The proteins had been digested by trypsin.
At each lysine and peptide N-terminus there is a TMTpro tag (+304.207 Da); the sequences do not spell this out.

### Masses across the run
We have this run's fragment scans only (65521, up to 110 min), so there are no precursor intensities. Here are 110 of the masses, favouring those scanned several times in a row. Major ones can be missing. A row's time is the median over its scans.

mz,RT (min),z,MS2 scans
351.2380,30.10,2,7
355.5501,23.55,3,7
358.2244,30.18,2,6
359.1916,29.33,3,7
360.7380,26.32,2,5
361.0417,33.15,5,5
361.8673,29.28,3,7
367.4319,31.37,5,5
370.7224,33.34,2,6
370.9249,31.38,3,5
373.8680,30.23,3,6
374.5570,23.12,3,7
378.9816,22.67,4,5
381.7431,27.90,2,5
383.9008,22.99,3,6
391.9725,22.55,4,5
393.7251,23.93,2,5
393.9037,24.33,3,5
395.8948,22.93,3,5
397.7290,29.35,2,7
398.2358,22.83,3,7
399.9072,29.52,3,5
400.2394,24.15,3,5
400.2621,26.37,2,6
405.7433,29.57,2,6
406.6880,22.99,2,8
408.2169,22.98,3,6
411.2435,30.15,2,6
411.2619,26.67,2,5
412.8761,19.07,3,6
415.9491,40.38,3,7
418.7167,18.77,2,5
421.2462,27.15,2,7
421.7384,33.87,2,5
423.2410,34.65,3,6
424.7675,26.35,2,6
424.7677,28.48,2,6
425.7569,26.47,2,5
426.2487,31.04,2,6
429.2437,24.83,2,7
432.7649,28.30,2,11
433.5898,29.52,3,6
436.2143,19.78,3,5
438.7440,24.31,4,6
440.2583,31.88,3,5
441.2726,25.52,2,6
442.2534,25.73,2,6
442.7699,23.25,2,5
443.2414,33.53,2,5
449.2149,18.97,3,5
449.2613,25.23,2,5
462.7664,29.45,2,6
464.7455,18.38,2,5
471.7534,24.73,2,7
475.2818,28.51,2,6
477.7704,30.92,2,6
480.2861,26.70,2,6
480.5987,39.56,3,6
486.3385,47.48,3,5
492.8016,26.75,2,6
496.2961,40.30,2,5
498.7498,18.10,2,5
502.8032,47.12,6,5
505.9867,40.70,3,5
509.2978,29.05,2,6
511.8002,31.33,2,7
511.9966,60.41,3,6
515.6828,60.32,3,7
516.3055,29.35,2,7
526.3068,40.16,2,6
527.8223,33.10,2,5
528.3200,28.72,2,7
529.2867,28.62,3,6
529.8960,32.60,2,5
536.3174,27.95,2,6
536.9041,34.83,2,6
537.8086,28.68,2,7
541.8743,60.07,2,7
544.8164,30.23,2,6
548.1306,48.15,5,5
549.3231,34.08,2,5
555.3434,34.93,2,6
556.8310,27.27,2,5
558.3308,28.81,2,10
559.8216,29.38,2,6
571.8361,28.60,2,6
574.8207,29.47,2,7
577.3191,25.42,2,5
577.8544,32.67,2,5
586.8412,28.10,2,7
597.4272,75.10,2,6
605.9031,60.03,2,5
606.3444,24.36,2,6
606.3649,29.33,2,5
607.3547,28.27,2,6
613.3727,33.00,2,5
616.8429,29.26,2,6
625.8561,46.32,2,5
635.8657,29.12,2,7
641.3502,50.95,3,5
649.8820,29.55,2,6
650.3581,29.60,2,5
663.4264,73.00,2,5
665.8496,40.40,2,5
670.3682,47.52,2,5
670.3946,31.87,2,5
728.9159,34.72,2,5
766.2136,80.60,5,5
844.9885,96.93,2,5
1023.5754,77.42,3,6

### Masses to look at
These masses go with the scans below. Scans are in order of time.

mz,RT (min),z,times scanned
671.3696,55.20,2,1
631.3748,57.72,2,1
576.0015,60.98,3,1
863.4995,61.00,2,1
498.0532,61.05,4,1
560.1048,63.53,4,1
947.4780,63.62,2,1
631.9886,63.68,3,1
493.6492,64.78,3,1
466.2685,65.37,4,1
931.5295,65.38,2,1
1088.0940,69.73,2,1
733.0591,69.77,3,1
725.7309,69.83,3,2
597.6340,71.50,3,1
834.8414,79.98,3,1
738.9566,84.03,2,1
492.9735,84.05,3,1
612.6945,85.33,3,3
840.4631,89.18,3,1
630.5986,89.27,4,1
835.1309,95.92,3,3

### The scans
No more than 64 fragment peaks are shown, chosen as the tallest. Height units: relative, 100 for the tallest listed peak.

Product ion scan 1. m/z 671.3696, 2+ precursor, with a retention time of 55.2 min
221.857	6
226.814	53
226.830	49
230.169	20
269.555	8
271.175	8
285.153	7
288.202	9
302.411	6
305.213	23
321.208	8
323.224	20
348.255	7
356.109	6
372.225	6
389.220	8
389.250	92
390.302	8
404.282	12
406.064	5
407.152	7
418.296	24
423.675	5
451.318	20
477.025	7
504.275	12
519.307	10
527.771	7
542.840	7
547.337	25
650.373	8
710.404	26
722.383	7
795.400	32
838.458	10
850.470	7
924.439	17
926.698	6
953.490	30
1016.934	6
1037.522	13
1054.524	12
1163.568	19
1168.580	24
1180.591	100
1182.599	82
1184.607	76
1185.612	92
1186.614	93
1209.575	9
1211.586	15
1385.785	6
Marked peaks:
| m/z | ion |
|---|---|
| 288.202 | y2 |
| 389.250 | y3 |
| 504.275 | y4 |
| 795.400 | y6 |
| 924.439 | y7 |
| 418.296 | b1 |
| 547.337 | b2 |
| 710.404 | b3 |
| 838.458 | b4 |
| 953.490 | b5 |
| 1054.524 | b6 |
| 271.175 | y2-NH3 |
| 372.225 | y3-NH3 |
| 1037.522 | b6-NH3 |
| 390.302 | a1 |
| 407.152 | internal YQD |
| 305.213 | whole tag |
Interpretation: LEYQDTLR (very strong, 99%)

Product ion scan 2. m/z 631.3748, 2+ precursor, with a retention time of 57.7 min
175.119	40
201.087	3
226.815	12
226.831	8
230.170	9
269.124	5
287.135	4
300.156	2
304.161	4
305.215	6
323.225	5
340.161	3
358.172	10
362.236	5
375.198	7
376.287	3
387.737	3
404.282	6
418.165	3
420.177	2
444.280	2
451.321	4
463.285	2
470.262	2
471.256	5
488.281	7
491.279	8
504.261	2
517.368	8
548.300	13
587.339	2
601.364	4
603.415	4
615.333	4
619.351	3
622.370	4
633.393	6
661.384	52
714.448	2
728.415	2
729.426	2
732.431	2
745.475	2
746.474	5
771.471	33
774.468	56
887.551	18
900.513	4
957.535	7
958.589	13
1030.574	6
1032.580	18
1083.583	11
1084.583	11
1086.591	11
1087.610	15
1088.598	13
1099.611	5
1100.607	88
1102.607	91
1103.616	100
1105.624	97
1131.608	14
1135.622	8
Marked peaks:
| m/z | ion |
|---|---|
| 175.119 | y1 |
| 304.161 | y2 |
| 375.198 | y3 |
| 488.281 | y4 |
| 601.364 | y5 |
| 714.448 | y6 |
| 771.471 | y7 |
| 900.513 | y8 |
| 362.236 | b1 |
| 491.279 | b2 |
| 548.300 | b3 |
| 661.384 | b4 |
| 774.468 | b5 |
| 887.551 | b6 |
| 958.589 | b7 |
| 287.135 | y2-NH3 |
| 358.172 | y3-NH3 |
| 471.256 | y4-NH3 |
| 463.285 | a2 |
| 633.393 | a4 |
| 746.474 | a5 |
| 622.370 | precursor-H2O 2+ |
| 300.156 | internal EGL |
| 305.215 | whole tag |
Interpretation: GEGLIIAER (very strong, 99%)

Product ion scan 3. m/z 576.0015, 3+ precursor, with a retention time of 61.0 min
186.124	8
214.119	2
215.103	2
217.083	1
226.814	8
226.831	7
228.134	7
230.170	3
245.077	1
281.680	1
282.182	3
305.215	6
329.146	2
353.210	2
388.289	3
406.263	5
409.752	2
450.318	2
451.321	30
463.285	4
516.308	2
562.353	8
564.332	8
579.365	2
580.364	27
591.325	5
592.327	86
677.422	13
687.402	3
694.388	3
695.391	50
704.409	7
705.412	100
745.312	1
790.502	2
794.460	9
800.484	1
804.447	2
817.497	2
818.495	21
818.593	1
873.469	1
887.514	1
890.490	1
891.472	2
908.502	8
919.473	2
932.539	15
Marked peaks:
| m/z | ion |
|---|---|
| 451.321 | y1 |
| 580.364 | y2 |
| 695.391 | y3 |
| 794.460 | y4 |
| 908.502 | y5 |
| 406.263 | b1 |
| 463.285 | b2 |
| 592.327 | b3 |
| 705.412 | b4 |
| 818.495 | b5 |
| 932.539 | b6 |
| 562.353 | y2-H2O |
| 281.680 | y2-H2O 2+ |
| 890.490 | y5-H2O |
| 891.472 | y5-NH3 |
| 687.402 | b4-H2O |
| 800.484 | b5-H2O |
| 564.332 | a3 |
| 790.502 | a5 |
| 186.124 | internal NV-CO |
| 214.119 | internal NV |
| 215.103 | internal VD |
| 217.083 | internal DE-CO |
| 228.134 | internal IN |
| 245.077 | internal DE |
| 329.146 | internal NVD |
| 305.215 | whole tag |
Interpretation: TGEIINVDEK (very strong, 99%)

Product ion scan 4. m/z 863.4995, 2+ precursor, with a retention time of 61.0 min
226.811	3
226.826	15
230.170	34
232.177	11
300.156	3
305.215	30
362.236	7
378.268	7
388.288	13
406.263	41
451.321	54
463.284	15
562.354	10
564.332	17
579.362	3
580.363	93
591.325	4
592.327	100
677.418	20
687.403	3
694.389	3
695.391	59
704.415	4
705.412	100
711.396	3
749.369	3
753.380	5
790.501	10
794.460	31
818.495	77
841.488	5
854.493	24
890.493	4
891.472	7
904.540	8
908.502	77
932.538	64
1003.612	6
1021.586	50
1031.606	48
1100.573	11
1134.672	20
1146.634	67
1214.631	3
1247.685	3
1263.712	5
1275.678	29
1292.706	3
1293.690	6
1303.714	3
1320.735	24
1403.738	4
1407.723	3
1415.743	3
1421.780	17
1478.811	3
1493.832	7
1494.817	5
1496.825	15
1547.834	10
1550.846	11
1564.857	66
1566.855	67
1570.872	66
Same neutral mass as scan 3, at another charge and at about the same time. Shared peaks include scan 3's b4, b5, b6, y1, y2, y3, y4 and y5.
Marked peaks:
| m/z | ion |
|---|---|
| 451.321 | y1 |
| 580.363 | y2 |
| 695.391 | y3 |
| 794.460 | y4 |
| 908.502 | y5 |
| 1021.586 | y6 |
| 1134.672 | y7 |
| 1263.712 | y8 |
| 1320.735 | y9 |
| 406.263 | b1 |
| 463.284 | b2 |
| 592.327 | b3 |
| 705.412 | b4 |
| 818.495 | b5 |
| 932.538 | b6 |
| 1031.606 | b7 |
| 1146.634 | b8 |
| 1275.678 | b9 |
| 562.354 | y2-H2O |
| 890.493 | y5-H2O |
| 891.472 | y5-NH3 |
| 1303.714 | y9-NH3 |
| 687.403 | b4-H2O |
| 378.268 | a1 |
| 564.332 | a3 |
| 677.418 | a4 |
| 790.501 | a5 |
| 904.540 | a6 |
| 1003.612 | a7 |
| 1247.685 | a9 |
| 854.493 | precursor-H2O 2+ |
| 300.156 | internal GEI |
| 305.215 | whole tag |
Interpretation: TGEIINVDEK (very strong, 99%)

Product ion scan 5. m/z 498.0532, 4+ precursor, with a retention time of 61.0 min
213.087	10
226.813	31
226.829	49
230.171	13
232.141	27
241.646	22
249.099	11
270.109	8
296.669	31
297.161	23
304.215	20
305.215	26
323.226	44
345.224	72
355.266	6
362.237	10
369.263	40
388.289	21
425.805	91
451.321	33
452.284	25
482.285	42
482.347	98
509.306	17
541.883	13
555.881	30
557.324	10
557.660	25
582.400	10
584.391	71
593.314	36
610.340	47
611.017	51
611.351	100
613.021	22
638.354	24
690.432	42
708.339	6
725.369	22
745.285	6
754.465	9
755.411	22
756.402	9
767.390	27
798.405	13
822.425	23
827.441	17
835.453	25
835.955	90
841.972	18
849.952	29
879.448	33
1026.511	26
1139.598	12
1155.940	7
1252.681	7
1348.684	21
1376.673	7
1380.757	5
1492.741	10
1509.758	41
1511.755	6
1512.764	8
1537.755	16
Marked peaks:
| m/z | ion |
|---|---|
| 232.141 | y2 |
| 345.224 | y3 |
| 482.285 | y4 |
| 241.646 | y4 2+ |
| 610.340 | y5 |
| 725.369 | y6 |
| 822.425 | y7 |
| 879.448 | y8 |
| 1026.511 | y9 |
| 1139.598 | y10 |
| 1252.681 | y11 |
| 369.263 | b1 2+ |
| 425.805 | b2 2+ |
| 482.347 | b3 2+ |
| 555.881 | b4 2+ |
| 584.391 | b5 2+ |
| 690.432 | b7 2+ |
| 754.465 | b8 2+ |
| 593.314 | y5-NH3 |
| 297.161 | y5-NH3 2+ |
| 708.339 | y6-NH3 |
| 213.087 | internal PD |
| 270.109 | internal GPD |
| 305.215 | whole tag |
Interpretation: KILFGPDQHLGR (very strong, 99%)

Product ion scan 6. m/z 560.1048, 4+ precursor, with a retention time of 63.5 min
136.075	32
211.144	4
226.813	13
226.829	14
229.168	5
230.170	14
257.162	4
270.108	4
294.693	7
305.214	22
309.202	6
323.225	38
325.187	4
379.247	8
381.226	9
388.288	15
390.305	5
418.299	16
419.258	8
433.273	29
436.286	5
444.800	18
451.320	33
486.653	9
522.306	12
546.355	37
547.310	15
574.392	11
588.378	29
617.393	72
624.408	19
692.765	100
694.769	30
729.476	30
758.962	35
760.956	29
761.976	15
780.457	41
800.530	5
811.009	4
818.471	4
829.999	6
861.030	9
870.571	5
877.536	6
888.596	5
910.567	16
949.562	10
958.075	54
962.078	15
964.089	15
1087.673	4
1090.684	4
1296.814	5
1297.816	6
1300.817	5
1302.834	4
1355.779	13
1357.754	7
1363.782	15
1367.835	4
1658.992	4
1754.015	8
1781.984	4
Marked peaks:
| m/z | ion |
|---|---|
| 451.320 | y1 |
| 588.378 | y2 |
| 294.693 | y2 2+ |
| 624.408 | y5 2+ |
| 729.476 | y7 2+ |
| 486.653 | y7 3+ |
| 811.009 | y8 2+ |
| 433.273 | b1 |
| 546.355 | b2 |
| 617.393 | b3 |
| 780.457 | b4 |
| 325.187 | internal PIN |
| 870.571 | internal PINKL |
| 136.075 | Y immonium |
| 305.214 | whole tag |
Interpretation: QLAYPINKLHK (very strong, 99%)

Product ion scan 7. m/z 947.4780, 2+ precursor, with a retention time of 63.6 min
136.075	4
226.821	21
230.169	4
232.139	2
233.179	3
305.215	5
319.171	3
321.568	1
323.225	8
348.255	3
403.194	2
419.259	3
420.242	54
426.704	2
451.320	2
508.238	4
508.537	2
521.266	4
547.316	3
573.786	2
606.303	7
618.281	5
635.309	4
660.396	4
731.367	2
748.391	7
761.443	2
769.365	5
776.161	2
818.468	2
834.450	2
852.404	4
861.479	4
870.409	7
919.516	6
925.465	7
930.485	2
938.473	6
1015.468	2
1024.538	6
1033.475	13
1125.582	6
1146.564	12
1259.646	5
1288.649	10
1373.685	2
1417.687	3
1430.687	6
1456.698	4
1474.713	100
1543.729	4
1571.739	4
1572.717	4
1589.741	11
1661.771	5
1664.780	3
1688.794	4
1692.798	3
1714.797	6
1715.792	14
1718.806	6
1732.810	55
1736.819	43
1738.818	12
Marked peaks:
| m/z | ion |
|---|---|
| 232.139 | y2 |
| 319.171 | y3 |
| 521.266 | y5 |
| 635.309 | y6 |
| 748.391 | y7 |
| 861.479 | y8 |
| 1024.538 | y9 |
| 1125.582 | y10 |
| 1288.649 | y11 |
| 1417.687 | y12 |
| 420.242 | b1 |
| 606.303 | b3 |
| 769.365 | b4 |
| 870.409 | b5 |
| 1033.475 | b6 |
| 1146.564 | b7 |
| 1259.646 | b8 |
| 1373.685 | b9 |
| 403.194 | y4-NH3 |
| 618.281 | y6-NH3 |
| 731.367 | y7-NH3 |
| 1456.698 | y13-H2O |
| 852.404 | b5-H2O |
| 1015.468 | b6-H2O |
| 938.473 | precursor-H2O 2+ |
| 136.075 | Y immonium |
| 305.215 | whole tag |
Interpretation: N[Deamidated]GEYTYIINTTSGR (very strong, 99%)

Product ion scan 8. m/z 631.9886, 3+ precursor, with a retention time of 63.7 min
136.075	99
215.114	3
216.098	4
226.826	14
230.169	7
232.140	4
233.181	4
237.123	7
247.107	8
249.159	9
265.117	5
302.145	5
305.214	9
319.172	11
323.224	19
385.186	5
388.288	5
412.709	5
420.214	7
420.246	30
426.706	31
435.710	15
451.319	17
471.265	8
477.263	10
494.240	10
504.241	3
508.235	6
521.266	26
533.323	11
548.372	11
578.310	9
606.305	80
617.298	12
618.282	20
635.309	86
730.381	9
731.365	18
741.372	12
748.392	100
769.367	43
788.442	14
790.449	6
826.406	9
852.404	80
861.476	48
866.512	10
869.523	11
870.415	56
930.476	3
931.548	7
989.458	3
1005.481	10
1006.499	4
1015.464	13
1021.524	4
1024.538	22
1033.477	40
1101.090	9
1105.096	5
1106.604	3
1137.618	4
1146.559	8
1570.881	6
Same neutral mass as scan 7, at another charge and at about the same time. Shared peaks include that scan's b7, y2, y3, y5, y6, y7, y8 and y9.
Marked peaks:
| m/z | ion |
|---|---|
| 232.140 | y2 |
| 319.172 | y3 |
| 420.214 | y4 |
| 521.266 | y5 |
| 635.309 | y6 |
| 748.392 | y7 |
| 861.476 | y8 |
| 1024.538 | y9 |
| 477.263 | b2 |
| 606.305 | b3 |
| 769.367 | b4 |
| 870.415 | b5 |
| 1033.477 | b6 |
| 1146.559 | b7 |
| 215.114 | y2-NH3 |
| 302.145 | y3-NH3 |
| 504.241 | y5-NH3 |
| 617.298 | y6-H2O |
| 618.282 | y6-NH3 |
| 730.381 | y7-H2O |
| 731.365 | y7-NH3 |
| 852.404 | b5-H2O |
| 1015.464 | b6-H2O |
| 578.310 | a3 |
| 741.372 | a4 |
| 1005.481 | a6 |
| 216.098 | internal NT |
| 237.123 | internal YT-CO |
| 247.107 | internal YT-H2O |
| 265.117 | internal YT |
| 136.075 | Y immonium |
| 305.214 | whole tag |
Interpretation: N[Deamidated]GEYTYIINTTSGR (very strong, 99%)

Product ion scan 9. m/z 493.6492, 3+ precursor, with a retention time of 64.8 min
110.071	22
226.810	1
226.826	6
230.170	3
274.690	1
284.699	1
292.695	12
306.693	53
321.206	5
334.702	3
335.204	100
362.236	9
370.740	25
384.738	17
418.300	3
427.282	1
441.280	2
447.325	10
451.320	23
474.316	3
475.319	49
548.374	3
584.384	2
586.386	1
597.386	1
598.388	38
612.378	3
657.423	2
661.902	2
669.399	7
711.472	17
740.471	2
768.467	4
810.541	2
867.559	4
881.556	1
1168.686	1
Marked peaks:
| m/z | ion |
|---|---|
| 451.320 | y1 |
| 598.388 | y2 |
| 711.472 | y3 |
| 810.541 | y4 |
| 867.559 | y5 |
| 362.236 | b1 |
| 475.319 | b2 |
| 612.378 | b3 |
| 306.693 | b3 2+ |
| 669.399 | b4 |
| 335.204 | b4 2+ |
| 768.467 | b5 |
| 384.738 | b5 2+ |
| 881.556 | b6 |
| 441.280 | b6 2+ |
| 447.325 | a2 |
| 584.384 | a3 |
| 740.471 | a5 |
| 110.071 | H immonium |
Interpretation: GLHGVIFK (very strong, 99%)

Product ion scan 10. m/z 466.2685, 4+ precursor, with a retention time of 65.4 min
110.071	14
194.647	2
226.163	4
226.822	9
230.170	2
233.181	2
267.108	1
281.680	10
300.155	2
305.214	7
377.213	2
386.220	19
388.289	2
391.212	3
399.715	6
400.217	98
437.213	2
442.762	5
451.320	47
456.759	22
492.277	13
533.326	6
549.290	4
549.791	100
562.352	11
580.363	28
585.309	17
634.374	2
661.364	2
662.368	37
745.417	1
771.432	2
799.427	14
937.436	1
Marked peaks:
| m/z | ion |
|---|---|
| 451.320 | y1 |
| 226.163 | y1 2+ |
| 580.363 | y2 |
| 533.326 | b2 |
| 662.368 | b3 |
| 799.427 | b4 |
| 400.217 | b4 2+ |
| 456.759 | b5 2+ |
| 492.277 | b6 2+ |
| 549.791 | b7 2+ |
| 585.309 | b8 2+ |
| 562.352 | y2-H2O |
| 281.680 | y2-H2O 2+ |
| 391.212 | b4-H2O 2+ |
| 634.374 | a3 |
| 771.432 | a4 |
| 267.108 | internal EH |
| 300.155 | internal IAD |
| 437.213 | internal HIAD |
| 110.071 | H immonium |
| 305.214 | whole tag |
Interpretation: VEEHIADALEK (very strong, 99%)

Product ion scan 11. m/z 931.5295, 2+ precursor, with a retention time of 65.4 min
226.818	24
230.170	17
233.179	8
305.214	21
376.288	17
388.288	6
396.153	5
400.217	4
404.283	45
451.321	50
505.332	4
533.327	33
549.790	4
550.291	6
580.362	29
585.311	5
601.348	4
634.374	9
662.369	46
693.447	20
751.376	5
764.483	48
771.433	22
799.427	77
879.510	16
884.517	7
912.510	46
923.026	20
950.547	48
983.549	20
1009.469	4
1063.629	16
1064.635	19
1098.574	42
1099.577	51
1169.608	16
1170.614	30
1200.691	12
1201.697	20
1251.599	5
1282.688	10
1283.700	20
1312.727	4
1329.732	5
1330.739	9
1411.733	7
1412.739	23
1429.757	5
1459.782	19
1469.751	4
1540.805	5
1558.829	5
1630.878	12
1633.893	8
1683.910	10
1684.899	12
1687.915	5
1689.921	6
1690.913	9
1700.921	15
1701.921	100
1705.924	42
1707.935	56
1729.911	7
Same neutral mass as scan 10, in a different charge state and at about the same time. Recurring here: that scan's b2, b3, b4, b7 2+, b8 2+, y1 and y2.
Marked peaks:
| m/z | ion |
|---|---|
| 451.321 | y1 |
| 580.362 | y2 |
| 693.447 | y3 |
| 764.483 | y4 |
| 879.510 | y5 |
| 950.547 | y6 |
| 1063.629 | y7 |
| 1200.691 | y8 |
| 1329.732 | y9 |
| 404.283 | b1 |
| 533.327 | b2 |
| 662.369 | b3 |
| 799.427 | b4 |
| 912.510 | b5 |
| 983.549 | b6 |
| 1098.574 | b7 |
| 549.790 | b7 2+ |
| 1169.608 | b8 |
| 585.311 | b8 2+ |
| 1282.688 | b9 |
| 1411.733 | b10 |
| 376.288 | a1 |
| 505.332 | a2 |
| 634.374 | a3 |
| 771.433 | a4 |
| 884.517 | a5 |
| 396.153 | internal EEH |
| 305.214 | whole tag |
| 550.291 | b7 2+ M+1 |
| 1064.635 | y7 M+1 |
| 1099.577 | b7 M+1 |
| 1330.739 | y9 M+1 |
Interpretation: VEEHIADALEK (very strong, 99%)

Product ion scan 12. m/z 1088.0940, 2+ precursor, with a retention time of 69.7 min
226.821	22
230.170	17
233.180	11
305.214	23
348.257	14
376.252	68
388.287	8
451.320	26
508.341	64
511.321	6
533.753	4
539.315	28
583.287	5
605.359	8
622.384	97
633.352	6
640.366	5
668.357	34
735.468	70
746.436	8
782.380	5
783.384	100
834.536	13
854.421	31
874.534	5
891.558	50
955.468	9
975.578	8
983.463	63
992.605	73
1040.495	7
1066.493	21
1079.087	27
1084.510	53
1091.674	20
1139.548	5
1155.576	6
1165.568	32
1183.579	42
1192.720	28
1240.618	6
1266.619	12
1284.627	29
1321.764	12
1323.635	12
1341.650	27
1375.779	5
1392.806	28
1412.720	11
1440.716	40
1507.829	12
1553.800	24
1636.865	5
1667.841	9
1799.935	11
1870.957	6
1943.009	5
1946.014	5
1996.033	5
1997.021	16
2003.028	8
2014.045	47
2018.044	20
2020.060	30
Marked peaks:
| m/z | ion |
|---|---|
| 451.320 | y1 |
| 508.341 | y2 |
| 622.384 | y3 |
| 735.468 | y4 |
| 834.536 | y5 |
| 891.558 | y6 |
| 992.605 | y7 |
| 1091.674 | y8 |
| 1192.720 | y9 |
| 1321.764 | y10 |
| 1392.806 | y11 |
| 1507.829 | y12 |
| 1636.865 | y13 |
| 1799.935 | y14 |
| 376.252 | b1 |
| 539.315 | b2 |
| 668.357 | b3 |
| 783.384 | b4 |
| 854.421 | b5 |
| 983.463 | b6 |
| 1084.510 | b7 |
| 1183.579 | b8 |
| 1284.627 | b9 |
| 1341.650 | b10 |
| 1440.716 | b11 |
| 1553.800 | b12 |
| 1667.841 | b13 |
| 605.359 | y3-NH3 |
| 874.534 | y6-NH3 |
| 975.578 | y7-NH3 |
| 1375.779 | y11-NH3 |
| 1066.493 | b7-H2O |
| 1165.568 | b8-H2O |
| 1266.619 | b9-H2O |
| 1323.635 | b10-H2O |
| 348.257 | a1 |
| 511.321 | a2 |
| 640.366 | a3 |
| 955.468 | a6 |
| 1412.720 | a11 |
| 1079.087 | precursor-H2O 2+ |
| 305.214 | whole tag |
Interpretation: AYEDAETVTGVINGK (very strong, 99%)

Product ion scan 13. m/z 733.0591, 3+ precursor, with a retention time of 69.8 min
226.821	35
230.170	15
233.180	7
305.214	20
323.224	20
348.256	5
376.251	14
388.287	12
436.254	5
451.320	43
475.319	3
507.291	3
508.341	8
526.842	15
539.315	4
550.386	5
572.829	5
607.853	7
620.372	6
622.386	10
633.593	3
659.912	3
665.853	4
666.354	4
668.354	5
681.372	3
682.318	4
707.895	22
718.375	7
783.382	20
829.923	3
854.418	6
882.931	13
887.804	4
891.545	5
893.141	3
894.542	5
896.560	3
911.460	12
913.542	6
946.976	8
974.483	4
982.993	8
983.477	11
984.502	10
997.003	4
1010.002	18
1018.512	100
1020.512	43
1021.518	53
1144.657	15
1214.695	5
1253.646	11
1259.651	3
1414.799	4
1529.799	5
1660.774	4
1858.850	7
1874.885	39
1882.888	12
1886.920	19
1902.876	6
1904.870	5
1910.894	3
Marked peaks: none
Interpretation: unidentified

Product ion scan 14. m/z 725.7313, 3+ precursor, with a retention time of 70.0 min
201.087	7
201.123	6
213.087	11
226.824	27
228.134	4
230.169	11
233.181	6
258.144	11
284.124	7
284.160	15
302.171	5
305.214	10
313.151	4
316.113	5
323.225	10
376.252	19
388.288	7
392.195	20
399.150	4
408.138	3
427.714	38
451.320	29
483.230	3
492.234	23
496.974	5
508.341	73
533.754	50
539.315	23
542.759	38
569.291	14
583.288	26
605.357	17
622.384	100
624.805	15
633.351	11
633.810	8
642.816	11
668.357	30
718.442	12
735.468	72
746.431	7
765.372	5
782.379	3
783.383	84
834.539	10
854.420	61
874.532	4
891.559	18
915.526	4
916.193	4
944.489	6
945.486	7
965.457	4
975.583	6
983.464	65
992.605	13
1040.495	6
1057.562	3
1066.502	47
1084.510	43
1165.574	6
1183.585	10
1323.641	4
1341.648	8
Same neutral mass as scan 12, in a different charge state and at about the same time. The peaks in common include that scan's b10, y1, y2, y3, y4, y5, y6 and y7.
Marked peaks:
| m/z | ion |
|---|---|
| 451.320 | y1 |
| 508.341 | y2 |
| 622.384 | y3 |
| 735.468 | y4 |
| 834.539 | y5 |
| 891.559 | y6 |
| 992.605 | y7 |
| 376.252 | b1 |
| 539.315 | b2 |
| 668.357 | b3 |
| 783.383 | b4 |
| 854.420 | b5 |
| 983.464 | b6 |
| 1084.510 | b7 |
| 1183.585 | b8 |
| 1341.648 | b10 |
| 605.357 | y3-NH3 |
| 718.442 | y4-NH3 |
| 874.532 | y6-NH3 |
| 975.583 | y7-NH3 |
| 765.372 | b4-H2O |
| 965.457 | b6-H2O |
| 1066.502 | b7-H2O |
| 1165.574 | b8-H2O |
| 1323.641 | b10-H2O |
| 201.087 | internal AE |
| 201.123 | internal TV |
| 228.134 | internal IN |
| 258.144 | internal VTG |
| 284.160 | internal TVT-H2O |
| 302.171 | internal TVT |
| 316.113 | internal EDA |
| 408.138 | internal YED |
| 305.214 | whole tag |
Interpretation: AYEDAETVTGVINGK (very strong, 99%)

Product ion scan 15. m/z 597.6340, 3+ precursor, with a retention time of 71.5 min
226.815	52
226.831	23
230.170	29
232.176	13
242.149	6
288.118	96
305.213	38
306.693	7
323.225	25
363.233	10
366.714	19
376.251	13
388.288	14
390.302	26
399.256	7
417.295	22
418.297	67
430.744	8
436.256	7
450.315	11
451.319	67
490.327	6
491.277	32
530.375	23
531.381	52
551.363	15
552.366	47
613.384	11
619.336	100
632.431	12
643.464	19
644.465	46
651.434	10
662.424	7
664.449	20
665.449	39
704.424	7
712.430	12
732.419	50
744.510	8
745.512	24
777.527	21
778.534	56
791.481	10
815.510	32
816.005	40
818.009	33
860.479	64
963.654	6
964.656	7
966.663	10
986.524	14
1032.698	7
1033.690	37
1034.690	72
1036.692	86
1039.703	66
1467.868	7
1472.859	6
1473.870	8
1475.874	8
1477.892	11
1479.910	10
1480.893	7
Marked peaks:
| m/z | ion |
|---|---|
| 288.118 | y3 |
| 376.251 | b1 |
| 491.277 | b2 |
| 619.336 | b3 |
| 732.419 | b4 |
| 860.479 | b5 |
| 704.424 | a4 |
| 242.149 | internal AGI |
| 305.213 | whole tag |
Interpretation: ADQIQWSAGIEPGD (strong, 90%)

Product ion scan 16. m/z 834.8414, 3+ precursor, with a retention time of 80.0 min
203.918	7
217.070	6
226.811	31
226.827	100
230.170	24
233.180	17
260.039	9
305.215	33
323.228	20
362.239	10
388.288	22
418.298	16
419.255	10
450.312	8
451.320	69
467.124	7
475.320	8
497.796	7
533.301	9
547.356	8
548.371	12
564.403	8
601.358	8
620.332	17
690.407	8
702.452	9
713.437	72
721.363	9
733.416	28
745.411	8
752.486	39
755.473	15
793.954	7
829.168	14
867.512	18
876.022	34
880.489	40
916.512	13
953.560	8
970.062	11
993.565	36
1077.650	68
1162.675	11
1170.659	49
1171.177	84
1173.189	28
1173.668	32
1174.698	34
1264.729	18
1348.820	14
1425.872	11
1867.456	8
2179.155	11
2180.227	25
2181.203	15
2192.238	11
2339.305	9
Marked peaks:
| m/z | ion |
|---|---|
| 451.320 | y1 |
| 564.403 | y2 |
| 752.486 | y4 |
| 867.512 | y5 |
| 1077.650 | y7 |
| 755.473 | y8 2+ |
| 419.255 | b1 |
| 533.301 | b2 |
| 620.332 | b3 |
| 733.416 | b4 |
| 880.489 | b5 |
| 993.565 | b6 |
| 1425.872 | b7 |
| 713.437 | b7 2+ |
| 876.022 | b10 2+ |
| 970.062 | b12 2+ |
| 829.168 | precursor-NH3 3+ |
| 305.215 | whole tag |
Interpretation: NNSLFIKPLDSTLK (very strong, 99%)

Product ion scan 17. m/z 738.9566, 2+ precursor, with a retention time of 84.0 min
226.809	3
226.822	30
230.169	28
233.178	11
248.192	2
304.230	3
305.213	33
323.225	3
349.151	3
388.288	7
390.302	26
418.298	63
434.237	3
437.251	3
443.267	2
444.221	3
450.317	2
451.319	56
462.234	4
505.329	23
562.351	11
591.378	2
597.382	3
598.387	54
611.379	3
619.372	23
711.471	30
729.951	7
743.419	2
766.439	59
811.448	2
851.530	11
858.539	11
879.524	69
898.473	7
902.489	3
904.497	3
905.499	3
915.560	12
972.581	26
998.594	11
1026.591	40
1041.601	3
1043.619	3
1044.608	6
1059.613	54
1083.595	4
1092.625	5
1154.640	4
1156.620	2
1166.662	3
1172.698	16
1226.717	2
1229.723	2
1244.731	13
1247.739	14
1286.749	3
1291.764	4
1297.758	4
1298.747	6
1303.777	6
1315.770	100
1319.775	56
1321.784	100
Marked peaks:
| m/z | ion |
|---|---|
| 451.319 | y1 |
| 598.387 | y2 |
| 711.471 | y3 |
| 858.539 | y4 |
| 915.560 | y5 |
| 972.581 | y6 |
| 1059.613 | y7 |
| 418.298 | b1 |
| 505.329 | b2 |
| 562.351 | b3 |
| 619.372 | b4 |
| 766.439 | b5 |
| 879.524 | b6 |
| 1026.591 | b7 |
| 1041.601 | y7-H2O |
| 390.302 | a1 |
| 591.378 | a4 |
| 851.530 | a6 |
| 998.594 | a7 |
| 729.951 | precursor-H2O 2+ |
| 349.151 | internal SGGF |
| 305.213 | whole tag |
Interpretation: LSGGFLFK (very strong, 99%)

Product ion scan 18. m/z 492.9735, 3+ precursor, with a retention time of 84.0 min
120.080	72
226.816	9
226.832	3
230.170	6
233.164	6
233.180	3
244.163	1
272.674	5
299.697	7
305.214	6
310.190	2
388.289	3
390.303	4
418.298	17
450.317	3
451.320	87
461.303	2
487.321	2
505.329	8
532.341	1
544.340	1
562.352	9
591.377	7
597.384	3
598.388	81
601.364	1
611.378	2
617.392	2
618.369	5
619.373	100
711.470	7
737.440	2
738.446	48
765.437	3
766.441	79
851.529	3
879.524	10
The same neutral mass as scan 17, at another charge and at about the same time. Shared peaks include that scan's b2, b3, b4, b5, b6, y1, y2 and y3.
Marked peaks:
| m/z | ion |
|---|---|
| 451.320 | y1 |
| 598.388 | y2 |
| 299.697 | y2 2+ |
| 711.470 | y3 |
| 418.298 | b1 |
| 505.329 | b2 |
| 562.352 | b3 |
| 619.373 | b4 |
| 766.441 | b5 |
| 879.524 | b6 |
| 487.321 | b2-H2O |
| 544.340 | b3-H2O |
| 601.364 | b4-H2O |
| 390.303 | a1 |
| 591.377 | a4 |
| 738.446 | a5 |
| 851.529 | a6 |
| 120.080 | F immonium |
| 305.214 | whole tag |
Interpretation: LSGGFLFK (very strong, 99%)

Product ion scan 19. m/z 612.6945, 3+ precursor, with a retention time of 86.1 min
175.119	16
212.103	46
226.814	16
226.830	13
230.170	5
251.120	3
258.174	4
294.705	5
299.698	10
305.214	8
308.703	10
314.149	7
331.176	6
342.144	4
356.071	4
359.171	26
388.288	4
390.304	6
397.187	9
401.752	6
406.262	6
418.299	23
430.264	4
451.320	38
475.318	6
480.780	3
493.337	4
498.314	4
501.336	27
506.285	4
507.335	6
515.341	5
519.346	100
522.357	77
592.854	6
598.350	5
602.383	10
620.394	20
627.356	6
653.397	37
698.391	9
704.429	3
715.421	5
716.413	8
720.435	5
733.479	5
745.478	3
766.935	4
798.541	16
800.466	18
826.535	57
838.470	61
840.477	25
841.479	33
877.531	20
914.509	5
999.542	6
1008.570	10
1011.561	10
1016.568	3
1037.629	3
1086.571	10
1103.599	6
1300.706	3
Marked peaks:
| m/z | ion |
|---|---|
| 175.119 | y1 |
| 515.341 | y4 |
| 258.174 | y4 2+ |
| 715.421 | y6 |
| 1016.568 | y9 |
| 1103.599 | y10 |
| 406.262 | b1 |
| 519.346 | b2 |
| 620.394 | b3 |
| 733.479 | b4 |
| 877.531 | b6 |
| 1008.570 | b7 |
| 498.314 | y4-NH3 |
| 627.356 | y5-NH3 |
| 698.391 | y6-NH3 |
| 999.542 | y9-NH3 |
| 1086.571 | y10-NH3 |
| 1300.706 | y12-NH3 |
| 501.336 | b2-H2O |
| 602.383 | b3-H2O |
| 305.214 | whole tag |
Interpretation: TLTLSGMLAEAIRR (very strong, 99%)

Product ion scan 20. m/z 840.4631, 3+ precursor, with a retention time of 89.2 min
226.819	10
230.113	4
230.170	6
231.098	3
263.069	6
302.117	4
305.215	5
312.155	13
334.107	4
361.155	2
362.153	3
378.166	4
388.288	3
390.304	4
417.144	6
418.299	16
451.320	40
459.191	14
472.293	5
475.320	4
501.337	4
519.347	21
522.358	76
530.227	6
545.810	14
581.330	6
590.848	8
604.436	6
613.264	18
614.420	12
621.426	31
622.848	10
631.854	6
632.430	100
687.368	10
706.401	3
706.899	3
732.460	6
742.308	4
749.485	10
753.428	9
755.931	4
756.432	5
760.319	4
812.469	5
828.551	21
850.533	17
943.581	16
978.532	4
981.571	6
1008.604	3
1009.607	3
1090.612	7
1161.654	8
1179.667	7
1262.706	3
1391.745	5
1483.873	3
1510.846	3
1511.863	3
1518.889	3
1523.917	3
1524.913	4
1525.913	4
Marked peaks:
| m/z | ion |
|---|---|
| 451.320 | y1 |
| 522.358 | y2 |
| 621.426 | y3 |
| 749.485 | y4 |
| 850.533 | y5 |
| 981.571 | y6 |
| 418.299 | b1 |
| 519.347 | b2 |
| 632.430 | b3 |
| 828.551 | b5 |
| 943.581 | b6 |
| 1090.612 | b7 |
| 1161.654 | b8 |
| 1262.706 | b9 |
| 1391.745 | b10 |
| 732.460 | y4-NH3 |
| 501.337 | b2-H2O |
| 614.420 | b3-H2O |
| 390.304 | a1 |
| 604.436 | a3 |
| 230.113 | internal TQ |
| 231.098 | internal TE |
| 263.069 | internal DM[Oxidation] |
| 312.155 | internal PVD |
| 334.107 | internal DM[Oxidation]A |
| 361.155 | internal MTQ |
| 378.166 | internal TEF |
| 459.191 | internal PVDM[Oxidation] |
| 530.227 | internal PVDM[Oxidation]A |
| 305.215 | whole tag |
Interpretation: LTIPVDM[Oxidation]ATEFMTQVAK (very strong, 99%)

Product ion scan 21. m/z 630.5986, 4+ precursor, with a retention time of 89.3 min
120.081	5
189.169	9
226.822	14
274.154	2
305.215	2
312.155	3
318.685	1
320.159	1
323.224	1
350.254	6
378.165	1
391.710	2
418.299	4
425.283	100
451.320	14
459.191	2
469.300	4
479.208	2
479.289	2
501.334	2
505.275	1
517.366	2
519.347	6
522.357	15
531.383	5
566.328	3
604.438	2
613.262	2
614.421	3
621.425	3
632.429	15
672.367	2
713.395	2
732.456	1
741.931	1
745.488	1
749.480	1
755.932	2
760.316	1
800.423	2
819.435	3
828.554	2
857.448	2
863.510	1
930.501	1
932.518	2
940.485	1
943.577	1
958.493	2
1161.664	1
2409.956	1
The same neutral mass as scan 20, in a different charge state and at about the same time. The peaks in common include that scan's b2, b3, b5, b6, y1, y2, y3 and y4.
Marked peaks:
| m/z | ion |
|---|---|
| 451.320 | y1 |
| 522.357 | y2 |
| 621.425 | y3 |
| 749.480 | y4 |
| 418.299 | b1 |
| 519.347 | b2 |
| 632.429 | b3 |
| 828.554 | b5 |
| 943.577 | b6 |
| 732.456 | y4-NH3 |
| 501.334 | b2-H2O |
| 614.421 | b3-H2O |
| 604.438 | a3 |
| 312.155 | internal PVD |
| 378.165 | internal TEF |
| 459.191 | internal PVDM[Oxidation] |
| 120.081 | F immonium |
| 305.215 | whole tag |
Interpretation: LTIPVDM[Oxidation]ATEFMTQVAK (strong, 85%) / LTIPVDMATEFM[Oxidation]TQVAK (very weak, 15%)
The fragments leave the site open.

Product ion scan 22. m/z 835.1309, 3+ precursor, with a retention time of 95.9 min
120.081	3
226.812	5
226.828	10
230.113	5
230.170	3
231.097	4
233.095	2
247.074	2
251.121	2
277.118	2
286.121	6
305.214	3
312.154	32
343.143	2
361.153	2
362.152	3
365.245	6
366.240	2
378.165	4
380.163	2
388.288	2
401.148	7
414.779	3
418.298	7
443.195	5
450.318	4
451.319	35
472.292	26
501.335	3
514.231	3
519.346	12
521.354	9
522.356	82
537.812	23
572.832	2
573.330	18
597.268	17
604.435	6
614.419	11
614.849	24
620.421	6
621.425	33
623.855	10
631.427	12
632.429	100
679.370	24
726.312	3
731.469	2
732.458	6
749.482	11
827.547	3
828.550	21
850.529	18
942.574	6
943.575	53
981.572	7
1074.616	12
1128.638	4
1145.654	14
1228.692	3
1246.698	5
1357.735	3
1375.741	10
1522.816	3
Relative to scan 21, the neutral mass is about 15.99 Da lighter. Recurring here: that scan's b2, b3, b5, b6, y1, y2, y3 and y4.
Marked peaks:
| m/z | ion |
|---|---|
| 451.319 | y1 |
| 522.356 | y2 |
| 621.425 | y3 |
| 749.482 | y4 |
| 850.529 | y5 |
| 981.572 | y6 |
| 1128.638 | y7 |
| 418.298 | b1 |
| 519.346 | b2 |
| 632.429 | b3 |
| 828.550 | b5 |
| 943.575 | b6 |
| 1074.616 | b7 |
| 1145.654 | b8 |
| 1246.698 | b9 |
| 1375.741 | b10 |
| 1522.816 | b11 |
| 731.469 | y4-H2O |
| 732.458 | y4-NH3 |
| 501.335 | b2-H2O |
| 614.419 | b3-H2O |
| 1228.692 | b9-H2O |
| 1357.735 | b10-H2O |
| 604.435 | a3 |
| 230.113 | internal TQ |
| 231.097 | internal TE |
| 233.095 | internal MT |
| 247.074 | internal DM |
| 277.118 | internal EF |
| 312.154 | internal PVD |
| 343.143 | internal MTQ-H2O |
| 361.153 | internal MTQ |
| 362.152 | internal FMT-H2O |
| 378.165 | internal TEF |
| 380.163 | internal FMT |
| 443.195 | internal PVDM |
| 514.231 | internal PVDMA |
| 120.081 | F immonium |
| 305.214 | whole tag |
Interpretation: LTIPVDMATEFMTQVAK (very strong, 99%)

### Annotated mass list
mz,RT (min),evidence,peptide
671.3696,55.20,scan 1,LEYQDTLR
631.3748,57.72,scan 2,GEGLIIAER
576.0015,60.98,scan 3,TGEIINVDEK
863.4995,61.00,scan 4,TGEIINVDEK
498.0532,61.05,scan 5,KILFGPDQHLGR
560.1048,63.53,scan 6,QLAYPINKLHK
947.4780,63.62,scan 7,N[Deamidated]GEYTYIINTTSGR
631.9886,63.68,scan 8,N[Deamidated]GEYTYIINTTSGR
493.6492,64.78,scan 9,GLHGVIFK
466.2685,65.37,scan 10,VEEHIADALEK
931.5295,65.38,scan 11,VEEHIADALEK
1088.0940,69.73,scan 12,AYEDAETVTGVINGK
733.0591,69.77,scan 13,unknown
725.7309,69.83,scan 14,AYEDAETVTGVINGK
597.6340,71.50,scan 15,ADQIQWSAGIEPGD
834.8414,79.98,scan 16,NNSLFIKPLDSTLK
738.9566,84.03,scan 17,LSGGFLFK
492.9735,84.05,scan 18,LSGGFLFK
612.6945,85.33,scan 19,TLTLSGMLAEAIRR
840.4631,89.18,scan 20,LTIPVDM[Oxidation]ATEFMTQVAK
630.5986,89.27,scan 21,LTIPVDM[Oxidation]ATEFMTQVAK (site uncertain)
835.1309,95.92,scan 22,LTIPVDMATEFMTQVAK